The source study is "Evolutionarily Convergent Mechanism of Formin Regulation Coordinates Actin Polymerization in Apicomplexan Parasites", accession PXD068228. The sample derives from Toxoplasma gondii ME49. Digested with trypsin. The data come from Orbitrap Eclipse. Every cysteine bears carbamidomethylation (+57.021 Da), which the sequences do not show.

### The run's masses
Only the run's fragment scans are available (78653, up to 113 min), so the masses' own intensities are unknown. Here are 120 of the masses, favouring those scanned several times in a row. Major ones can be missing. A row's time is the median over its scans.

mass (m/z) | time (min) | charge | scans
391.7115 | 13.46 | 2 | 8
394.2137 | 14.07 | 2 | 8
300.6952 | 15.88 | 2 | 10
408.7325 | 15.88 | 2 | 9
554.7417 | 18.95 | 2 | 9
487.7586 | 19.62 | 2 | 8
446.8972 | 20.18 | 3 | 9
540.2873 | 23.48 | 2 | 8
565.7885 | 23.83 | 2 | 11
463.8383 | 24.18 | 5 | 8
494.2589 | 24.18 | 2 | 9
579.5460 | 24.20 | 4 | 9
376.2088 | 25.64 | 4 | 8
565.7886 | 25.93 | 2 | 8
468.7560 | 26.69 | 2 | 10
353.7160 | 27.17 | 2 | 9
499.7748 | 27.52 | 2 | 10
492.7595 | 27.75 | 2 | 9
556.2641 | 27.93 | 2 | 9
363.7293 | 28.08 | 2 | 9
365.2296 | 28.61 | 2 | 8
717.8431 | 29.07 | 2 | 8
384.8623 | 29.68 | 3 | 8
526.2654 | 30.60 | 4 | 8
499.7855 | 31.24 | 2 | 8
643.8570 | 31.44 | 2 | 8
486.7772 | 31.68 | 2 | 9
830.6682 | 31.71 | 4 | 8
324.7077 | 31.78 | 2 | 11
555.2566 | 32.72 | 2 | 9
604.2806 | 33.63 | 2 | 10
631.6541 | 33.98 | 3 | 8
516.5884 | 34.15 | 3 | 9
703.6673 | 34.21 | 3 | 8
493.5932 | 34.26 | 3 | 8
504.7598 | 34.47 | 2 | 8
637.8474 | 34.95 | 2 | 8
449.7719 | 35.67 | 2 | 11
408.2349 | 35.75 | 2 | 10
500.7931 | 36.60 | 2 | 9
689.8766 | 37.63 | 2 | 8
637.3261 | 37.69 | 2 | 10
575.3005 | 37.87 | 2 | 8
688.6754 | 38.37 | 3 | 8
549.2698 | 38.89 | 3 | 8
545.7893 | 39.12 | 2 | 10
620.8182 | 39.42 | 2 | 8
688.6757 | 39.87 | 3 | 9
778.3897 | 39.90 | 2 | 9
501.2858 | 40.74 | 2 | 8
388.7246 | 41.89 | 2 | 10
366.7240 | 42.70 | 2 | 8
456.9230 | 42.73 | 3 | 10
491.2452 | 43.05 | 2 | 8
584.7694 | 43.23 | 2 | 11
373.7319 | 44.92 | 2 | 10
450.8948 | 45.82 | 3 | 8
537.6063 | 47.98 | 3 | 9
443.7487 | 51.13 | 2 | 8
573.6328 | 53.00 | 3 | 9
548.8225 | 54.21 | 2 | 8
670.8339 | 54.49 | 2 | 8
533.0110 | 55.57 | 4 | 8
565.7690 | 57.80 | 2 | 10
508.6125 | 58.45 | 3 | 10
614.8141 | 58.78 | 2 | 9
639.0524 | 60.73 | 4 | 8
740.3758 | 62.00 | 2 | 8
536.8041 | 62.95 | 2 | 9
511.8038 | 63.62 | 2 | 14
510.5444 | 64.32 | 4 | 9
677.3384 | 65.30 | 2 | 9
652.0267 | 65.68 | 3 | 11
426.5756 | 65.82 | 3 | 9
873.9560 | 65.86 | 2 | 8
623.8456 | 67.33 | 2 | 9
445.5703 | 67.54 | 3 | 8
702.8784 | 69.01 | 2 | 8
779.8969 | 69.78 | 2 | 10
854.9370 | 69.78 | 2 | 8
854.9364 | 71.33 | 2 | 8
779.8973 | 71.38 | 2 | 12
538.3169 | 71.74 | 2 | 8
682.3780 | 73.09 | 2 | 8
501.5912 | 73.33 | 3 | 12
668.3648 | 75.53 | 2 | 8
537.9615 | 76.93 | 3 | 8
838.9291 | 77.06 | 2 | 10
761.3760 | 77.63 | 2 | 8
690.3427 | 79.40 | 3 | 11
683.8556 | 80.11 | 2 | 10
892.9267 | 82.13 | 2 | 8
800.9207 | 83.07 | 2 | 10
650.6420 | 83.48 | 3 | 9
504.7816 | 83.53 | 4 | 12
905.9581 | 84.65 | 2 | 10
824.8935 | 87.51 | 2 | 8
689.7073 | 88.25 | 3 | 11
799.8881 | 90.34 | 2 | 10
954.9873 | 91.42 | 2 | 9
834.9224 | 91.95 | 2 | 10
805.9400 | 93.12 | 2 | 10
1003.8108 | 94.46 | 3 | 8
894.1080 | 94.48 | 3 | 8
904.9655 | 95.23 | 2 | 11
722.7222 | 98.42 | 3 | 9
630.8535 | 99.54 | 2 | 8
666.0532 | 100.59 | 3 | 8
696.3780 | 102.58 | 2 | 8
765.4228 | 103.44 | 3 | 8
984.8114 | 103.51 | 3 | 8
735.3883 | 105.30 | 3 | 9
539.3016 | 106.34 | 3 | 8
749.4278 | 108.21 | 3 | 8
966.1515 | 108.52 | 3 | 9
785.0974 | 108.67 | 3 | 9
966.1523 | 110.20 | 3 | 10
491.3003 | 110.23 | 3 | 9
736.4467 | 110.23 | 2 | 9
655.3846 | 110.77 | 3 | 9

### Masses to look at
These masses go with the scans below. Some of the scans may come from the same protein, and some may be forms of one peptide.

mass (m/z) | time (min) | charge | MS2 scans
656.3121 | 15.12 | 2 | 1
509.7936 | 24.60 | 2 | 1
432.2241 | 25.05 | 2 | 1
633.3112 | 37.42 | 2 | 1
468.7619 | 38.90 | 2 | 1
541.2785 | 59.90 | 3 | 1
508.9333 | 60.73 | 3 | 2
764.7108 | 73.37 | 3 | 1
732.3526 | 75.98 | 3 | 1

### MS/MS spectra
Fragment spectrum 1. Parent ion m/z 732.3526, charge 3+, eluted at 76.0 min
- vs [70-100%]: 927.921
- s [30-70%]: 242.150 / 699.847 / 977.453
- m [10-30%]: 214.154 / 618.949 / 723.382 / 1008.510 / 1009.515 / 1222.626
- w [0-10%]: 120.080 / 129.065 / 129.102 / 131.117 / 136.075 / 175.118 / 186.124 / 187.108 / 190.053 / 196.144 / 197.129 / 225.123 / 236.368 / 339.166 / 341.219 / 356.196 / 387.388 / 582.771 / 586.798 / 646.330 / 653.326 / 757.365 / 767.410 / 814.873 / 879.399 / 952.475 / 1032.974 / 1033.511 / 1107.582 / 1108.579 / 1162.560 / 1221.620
Annotation:
136.08 imm Y
175.12 y1
197.13 VP internal
214.15 a2
225.12 b2-NH3
242.15 b2
341.22 b3
586.80 y8^2
618.95 y14^3
699.85 y10^2
757.37 y11^2
814.87 y12^2
879.40 y13^2
927.92 y14^2
977.45 y15^2
1032.97 y16-NH3^2
Suggested sequence: LQVPEDDPERLEYLCYR
Probability correct: 99%
Alternatives: none
Source protein: SAC3/GANP family protein (TGME49_259990, A0A125YQJ8)

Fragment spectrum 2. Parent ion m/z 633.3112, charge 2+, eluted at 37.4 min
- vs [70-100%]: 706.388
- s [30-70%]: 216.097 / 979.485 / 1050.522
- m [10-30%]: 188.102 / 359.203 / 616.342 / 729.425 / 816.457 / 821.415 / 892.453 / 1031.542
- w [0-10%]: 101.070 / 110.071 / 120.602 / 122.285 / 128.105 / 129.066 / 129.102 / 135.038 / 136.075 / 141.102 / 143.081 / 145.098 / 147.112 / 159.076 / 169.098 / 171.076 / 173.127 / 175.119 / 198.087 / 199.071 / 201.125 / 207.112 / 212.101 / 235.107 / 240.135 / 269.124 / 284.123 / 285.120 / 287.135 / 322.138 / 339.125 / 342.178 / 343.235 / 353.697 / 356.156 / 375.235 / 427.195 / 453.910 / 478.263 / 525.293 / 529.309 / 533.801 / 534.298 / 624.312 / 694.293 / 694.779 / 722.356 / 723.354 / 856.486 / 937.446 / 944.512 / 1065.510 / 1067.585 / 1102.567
Annotation:
136.08 imm Y
159.08 AS internal
173.13 SL-CO internal
175.12 y1
188.10 a2
198.09 b2-H2O
199.07 b2-NH3
201.13 SL internal
207.11 YA-CO internal
216.10 b2
235.11 YA internal
269.12 b3-H2O
284.12 ADP internal
287.14 b3
322.14 YAS internal
353.70 y6^2
356.16 b4-H2O
375.24 y3
427.20 b5-H2O
706.39 y6
821.42 y7
892.45 y8
979.49 y9
1050.52 y10
Suggested sequence: NTASADPYASLR
Probability correct: 99%
Alternatives: none
Source protein: SAC3/GANP family protein (TGME49_259990, A0A125YQJ8)

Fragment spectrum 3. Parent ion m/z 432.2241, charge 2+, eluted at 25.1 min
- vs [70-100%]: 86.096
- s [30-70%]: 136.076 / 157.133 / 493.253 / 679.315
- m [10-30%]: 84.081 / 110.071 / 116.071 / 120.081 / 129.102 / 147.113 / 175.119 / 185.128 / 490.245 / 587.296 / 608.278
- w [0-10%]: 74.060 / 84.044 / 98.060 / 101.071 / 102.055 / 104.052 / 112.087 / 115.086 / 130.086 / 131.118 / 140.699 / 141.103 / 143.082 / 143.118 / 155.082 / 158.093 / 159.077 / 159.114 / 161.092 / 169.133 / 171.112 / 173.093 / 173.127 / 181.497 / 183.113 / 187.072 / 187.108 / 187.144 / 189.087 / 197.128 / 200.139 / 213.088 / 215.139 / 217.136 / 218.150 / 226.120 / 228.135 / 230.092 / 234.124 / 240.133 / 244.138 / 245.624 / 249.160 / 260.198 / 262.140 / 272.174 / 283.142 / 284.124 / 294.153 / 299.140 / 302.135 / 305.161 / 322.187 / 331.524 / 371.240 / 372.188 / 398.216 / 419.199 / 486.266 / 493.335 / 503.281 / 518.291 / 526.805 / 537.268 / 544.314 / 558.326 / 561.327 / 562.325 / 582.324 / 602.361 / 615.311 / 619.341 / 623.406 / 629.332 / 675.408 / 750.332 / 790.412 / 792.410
Annotation:
86.10 imm L/I
112.09 imm R-NH3
120.08 imm F
157.13 a2
158.09 y1-NH3
159.08 AD-CO internal
175.12 y1
185.13 b2
187.07 AD internal
305.16 y2-NH3
322.19 y2
419.20 y3-NH3
493.25 y4
608.28 y5
679.32 y6
Suggested sequence: ALADGNFR
Probability correct: 99%
Alternatives: none
Source protein: SAC3/GANP family protein (TGME49_259990, A0A125YQJ8)

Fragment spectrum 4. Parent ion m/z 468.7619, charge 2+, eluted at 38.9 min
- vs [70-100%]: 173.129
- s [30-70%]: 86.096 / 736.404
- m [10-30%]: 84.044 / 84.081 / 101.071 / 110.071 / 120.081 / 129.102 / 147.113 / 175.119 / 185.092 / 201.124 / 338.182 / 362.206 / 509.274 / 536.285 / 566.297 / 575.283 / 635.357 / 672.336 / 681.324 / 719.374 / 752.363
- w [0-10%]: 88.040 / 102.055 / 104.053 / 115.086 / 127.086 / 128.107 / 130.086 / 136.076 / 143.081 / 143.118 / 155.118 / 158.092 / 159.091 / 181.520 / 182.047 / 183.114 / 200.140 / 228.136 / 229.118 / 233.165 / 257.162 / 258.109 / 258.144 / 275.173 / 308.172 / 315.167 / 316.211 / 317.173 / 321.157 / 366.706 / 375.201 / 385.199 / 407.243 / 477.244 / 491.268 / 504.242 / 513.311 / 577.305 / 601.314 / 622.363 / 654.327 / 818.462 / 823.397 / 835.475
Annotation:
84.04 imm Q-NH3
84.08 imm K-NH3
86.10 imm L/I
101.07 imm Q
120.08 imm F
129.10 y1-H2O
130.09 y1-NH3
147.11 y1
173.13 a2
183.11 b2-H2O
200.14 NL-CO internal
201.12 b2
228.14 NL internal
257.16 y2-H2O
258.14 y2-NH3
275.17 y2
315.17 b3
362.21 y3
375.20 NLF internal
491.27 y4-H2O
509.27 y4
622.36 y5
719.37 y6-NH3
736.40 y6
835.48 y7
Suggested sequence: TVNLFSQK
Probability correct: 99%
Alternatives: none
Source protein: SAC3/GANP family protein (TGME49_259990, A0A125YQJ8)

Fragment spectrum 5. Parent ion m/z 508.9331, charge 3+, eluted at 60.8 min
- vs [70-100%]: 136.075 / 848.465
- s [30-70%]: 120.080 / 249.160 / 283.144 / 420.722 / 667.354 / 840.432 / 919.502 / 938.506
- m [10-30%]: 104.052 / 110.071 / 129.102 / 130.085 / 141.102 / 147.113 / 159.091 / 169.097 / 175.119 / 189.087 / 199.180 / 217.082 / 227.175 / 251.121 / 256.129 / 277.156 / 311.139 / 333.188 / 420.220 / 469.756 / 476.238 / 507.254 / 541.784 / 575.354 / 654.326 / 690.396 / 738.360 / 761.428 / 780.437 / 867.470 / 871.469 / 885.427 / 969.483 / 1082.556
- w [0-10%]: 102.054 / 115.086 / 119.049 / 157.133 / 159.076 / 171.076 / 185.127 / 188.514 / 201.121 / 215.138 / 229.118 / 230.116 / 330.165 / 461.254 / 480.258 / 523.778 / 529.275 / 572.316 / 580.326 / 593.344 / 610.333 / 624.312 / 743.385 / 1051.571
Annotation:
110.07 imm H
120.08 imm F
129.10 y1-H2O
130.09 y1-NH3
136.08 imm Y
147.11 y1
283.14 a2
311.14 b2
469.76 y9^2
610.33 y5
667.35 y6
780.44 y7
840.43 b7-H2O
867.47 y8
938.51 y9
Suggested sequence: YFYLASIGPHQTK
Probability correct: 99%
Alternatives: none
Source protein: SAC3/GANP family protein (TGME49_259990, A0A125YQJ8)

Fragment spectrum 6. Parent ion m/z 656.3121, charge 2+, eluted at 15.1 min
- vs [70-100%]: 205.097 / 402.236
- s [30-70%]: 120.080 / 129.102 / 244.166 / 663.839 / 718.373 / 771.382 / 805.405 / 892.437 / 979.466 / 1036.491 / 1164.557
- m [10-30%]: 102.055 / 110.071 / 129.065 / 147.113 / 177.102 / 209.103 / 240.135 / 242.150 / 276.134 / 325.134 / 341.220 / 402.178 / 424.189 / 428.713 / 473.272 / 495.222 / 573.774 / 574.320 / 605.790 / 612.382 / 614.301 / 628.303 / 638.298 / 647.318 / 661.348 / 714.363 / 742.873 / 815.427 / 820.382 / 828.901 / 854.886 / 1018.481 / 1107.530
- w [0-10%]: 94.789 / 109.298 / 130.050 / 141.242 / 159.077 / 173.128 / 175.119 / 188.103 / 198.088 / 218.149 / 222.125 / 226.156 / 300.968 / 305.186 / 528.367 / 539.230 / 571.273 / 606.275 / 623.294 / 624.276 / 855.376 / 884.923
Annotation:
120.08 imm F
129.07 GA internal
129.10 y1-H2O
147.11 y1
159.08 SA internal
177.10 a2
205.10 b2
218.15 y2
276.13 b3
305.19 y3
402.18 b5-H2O
402.24 y4
473.27 y5
573.77 y14-H2O^2
574.32 y6
661.35 y7
718.37 y8
805.41 y9
892.44 y10
979.47 y11
1018.48 y12-H2O
1036.49 y12
1107.53 y13
1164.56 y14
Suggested sequence: FGAGSSSGSTAPSAK
Probability correct: 99%
Alternatives: none
Source protein: SAC3/GANP family protein (TGME49_259990, A0A125YQJ8)

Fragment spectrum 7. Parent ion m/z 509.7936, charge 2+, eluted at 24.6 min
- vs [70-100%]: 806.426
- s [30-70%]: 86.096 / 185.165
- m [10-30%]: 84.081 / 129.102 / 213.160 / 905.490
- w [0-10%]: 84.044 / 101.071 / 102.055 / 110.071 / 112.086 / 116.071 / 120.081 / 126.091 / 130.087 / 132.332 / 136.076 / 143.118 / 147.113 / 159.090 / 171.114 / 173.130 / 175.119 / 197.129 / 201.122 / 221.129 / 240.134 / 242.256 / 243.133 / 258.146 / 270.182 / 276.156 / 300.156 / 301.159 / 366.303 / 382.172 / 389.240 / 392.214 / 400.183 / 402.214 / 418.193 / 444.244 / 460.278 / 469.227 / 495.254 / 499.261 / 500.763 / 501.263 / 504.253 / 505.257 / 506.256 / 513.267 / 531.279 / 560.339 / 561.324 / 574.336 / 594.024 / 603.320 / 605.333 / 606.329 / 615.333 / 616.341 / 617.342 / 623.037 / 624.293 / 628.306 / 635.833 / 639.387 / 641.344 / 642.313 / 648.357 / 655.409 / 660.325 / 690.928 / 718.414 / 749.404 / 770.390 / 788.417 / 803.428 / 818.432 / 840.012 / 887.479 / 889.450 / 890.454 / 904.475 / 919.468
Annotation:
84.04 imm E-H2O
84.08 imm K-NH3
86.10 imm L/I
102.06 imm E
129.10 y1-H2O
130.09 y1-NH3
147.11 y1
185.17 a2
213.16 b2
243.13 LE internal
258.15 y2-H2O
270.18 b3
276.16 y2
389.24 y3
444.24 y9-H2O^2
460.28 y4
561.32 y5
648.36 y6
749.40 y7
788.42 y8-H2O
806.43 y8
887.48 y9-H2O
905.49 y9
Suggested sequence: IVGTSTALEK
Probability correct: 99%
Alternatives: none
Source protein: SAC3/GANP family protein (TGME49_259990, A0A125YQJ8)

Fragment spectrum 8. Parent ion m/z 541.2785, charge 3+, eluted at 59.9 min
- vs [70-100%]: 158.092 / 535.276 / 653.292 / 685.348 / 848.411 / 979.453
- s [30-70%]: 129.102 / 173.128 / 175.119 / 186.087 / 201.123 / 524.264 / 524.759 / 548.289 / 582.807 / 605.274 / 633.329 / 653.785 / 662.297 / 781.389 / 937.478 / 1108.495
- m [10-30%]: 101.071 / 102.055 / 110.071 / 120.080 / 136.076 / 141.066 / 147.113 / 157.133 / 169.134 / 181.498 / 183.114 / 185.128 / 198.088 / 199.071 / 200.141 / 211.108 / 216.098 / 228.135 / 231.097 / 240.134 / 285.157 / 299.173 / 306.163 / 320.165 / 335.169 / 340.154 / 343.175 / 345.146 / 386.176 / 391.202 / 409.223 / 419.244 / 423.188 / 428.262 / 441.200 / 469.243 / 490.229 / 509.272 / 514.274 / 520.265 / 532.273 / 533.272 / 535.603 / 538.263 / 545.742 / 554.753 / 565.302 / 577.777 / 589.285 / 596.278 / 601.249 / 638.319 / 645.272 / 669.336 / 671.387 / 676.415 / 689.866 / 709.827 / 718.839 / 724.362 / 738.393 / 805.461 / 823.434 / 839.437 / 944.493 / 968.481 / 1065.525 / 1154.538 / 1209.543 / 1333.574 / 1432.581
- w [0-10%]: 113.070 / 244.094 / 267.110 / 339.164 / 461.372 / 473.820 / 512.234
Annotation:
101.07 a1
102.06 imm E
120.08 imm F
158.09 y1-NH3
175.12 y1
216.10 a2
244.09 b2
285.16 VQG internal
339.16 b3-H2O
340.15 b3-NH3
391.20 y6^2
409.22 y3
441.20 b4-NH3
469.24 y8^2
524.26 y9-H2O^2
524.76 y9-NH3^2
533.27 y9^2
535.28 precursor-H2O^3
535.60 precursor-NH3^3
538.26 y4
582.81 y10^2
633.33 y11^2
653.29 y5
685.35 b6
689.87 y12^2
724.36 b13^2
738.39 y13-H2O^2
781.39 y6
823.43 b8-H2O
937.48 y8
1065.53 y9
Suggested sequence: QDLTVQGVKDEFSR
Probability correct: 99%
Alternatives: none
Source protein: SAC3/GANP family protein (TGME49_259990, A0A125YQJ8)

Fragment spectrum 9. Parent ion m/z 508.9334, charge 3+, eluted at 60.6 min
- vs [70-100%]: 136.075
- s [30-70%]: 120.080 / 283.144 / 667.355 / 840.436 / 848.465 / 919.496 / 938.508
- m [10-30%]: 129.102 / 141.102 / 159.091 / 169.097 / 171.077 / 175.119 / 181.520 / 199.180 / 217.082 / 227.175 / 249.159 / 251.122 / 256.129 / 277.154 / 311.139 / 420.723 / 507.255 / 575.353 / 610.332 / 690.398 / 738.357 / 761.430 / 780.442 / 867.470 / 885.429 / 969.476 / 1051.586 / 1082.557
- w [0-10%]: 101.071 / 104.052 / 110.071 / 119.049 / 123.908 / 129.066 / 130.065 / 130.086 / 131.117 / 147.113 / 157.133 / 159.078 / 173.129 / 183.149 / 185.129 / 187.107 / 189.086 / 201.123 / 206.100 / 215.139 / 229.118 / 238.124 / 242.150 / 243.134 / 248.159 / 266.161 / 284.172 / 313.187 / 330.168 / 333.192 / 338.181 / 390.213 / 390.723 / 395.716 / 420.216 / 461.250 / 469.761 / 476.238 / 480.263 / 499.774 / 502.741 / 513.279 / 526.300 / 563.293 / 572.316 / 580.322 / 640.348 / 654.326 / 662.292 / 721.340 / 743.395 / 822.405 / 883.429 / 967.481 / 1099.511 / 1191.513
The same precursor as scan 5 and at about the same time. Recurring here: scan 5's b2, y1, y5, y6, y7, y8, y9 and y9^2.
Annotation:
101.07 imm Q
110.07 imm H
120.08 imm F
129.10 y1-H2O
130.09 y1-NH3
136.08 imm Y
147.11 y1
248.16 y2
283.14 a2
311.14 b2
390.72 y7^2
469.76 y9^2
513.28 y4
526.30 y10^2
610.33 y5
667.36 y6
780.44 y7
840.44 b7-H2O
867.47 y8
938.51 y9
1051.59 y10
Suggested sequence: YFYLASIGPHQTK
Probability correct: 99%
Alternatives: none
Source protein: SAC3/GANP family protein (TGME49_259990, A0A125YQJ8)

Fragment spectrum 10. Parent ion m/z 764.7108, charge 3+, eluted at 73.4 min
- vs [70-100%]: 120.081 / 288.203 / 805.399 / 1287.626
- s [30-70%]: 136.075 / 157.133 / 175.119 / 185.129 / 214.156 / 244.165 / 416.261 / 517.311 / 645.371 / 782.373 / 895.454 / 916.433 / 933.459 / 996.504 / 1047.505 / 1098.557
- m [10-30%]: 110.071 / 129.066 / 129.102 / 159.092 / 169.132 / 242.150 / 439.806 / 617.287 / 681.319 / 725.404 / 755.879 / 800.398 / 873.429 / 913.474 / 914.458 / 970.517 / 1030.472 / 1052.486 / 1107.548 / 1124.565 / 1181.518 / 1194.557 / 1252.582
Annotation:
110.07 imm H
120.08 imm F
136.08 imm Y
157.13 a2
175.12 y1
185.13 b2
214.16 QL-CO internal
242.15 QL internal
288.20 y2
416.26 y3
517.31 y4
645.37 y5
681.32 y11-H2O^2
782.37 b7-H2O
800.40 b7
805.40 y6
895.45 b8-H2O
913.47 b8
916.43 y7-NH3
933.46 y7
1030.47 y8-NH3
1047.51 y8
1098.56 b10
1194.56 y9
Suggested sequence: LALSYHDLGQFNQCQTQLR
Probability correct: 99%
Alternatives: none
Source protein: SAC3/GANP family protein (TGME49_259990, A0A125YQJ8)

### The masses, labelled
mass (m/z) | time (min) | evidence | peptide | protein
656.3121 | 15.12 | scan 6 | FGAGSSSGSTAPSAK | SAC3/GANP family protein (A0A125YQJ8)
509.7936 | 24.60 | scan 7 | IVGTSTALEK | SAC3/GANP family protein (A0A125YQJ8)
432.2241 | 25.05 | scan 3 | ALADGNFR | SAC3/GANP family protein (A0A125YQJ8)
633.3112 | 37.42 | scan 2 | NTASADPYASLR | SAC3/GANP family protein (A0A125YQJ8)
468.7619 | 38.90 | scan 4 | TVNLFSQK | SAC3/GANP family protein (A0A125YQJ8)
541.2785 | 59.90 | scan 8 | QDLTVQGVKDEFSR | SAC3/GANP family protein (A0A125YQJ8)
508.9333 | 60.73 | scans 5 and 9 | YFYLASIGPHQTK | SAC3/GANP family protein (A0A125YQJ8)
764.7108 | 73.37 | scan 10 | LALSYHDLGQFNQCQTQLR | SAC3/GANP family protein (A0A125YQJ8)
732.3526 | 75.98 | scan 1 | LQVPEDDPERLEYLCYR | SAC3/GANP family protein (A0A125YQJ8)

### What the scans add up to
- Scans 1, 2, 3, 4, 5, 6, 7, 8, 9 and 10: 9 peptides of SAC3/GANP family protein (TGME49_259990, A0A125YQJ8). These scans cover residues 445-452, 502-513, 660-674, 713-722, 771-784, 793-811, 817-833, 872-879 and 881-893 of its 975 residues.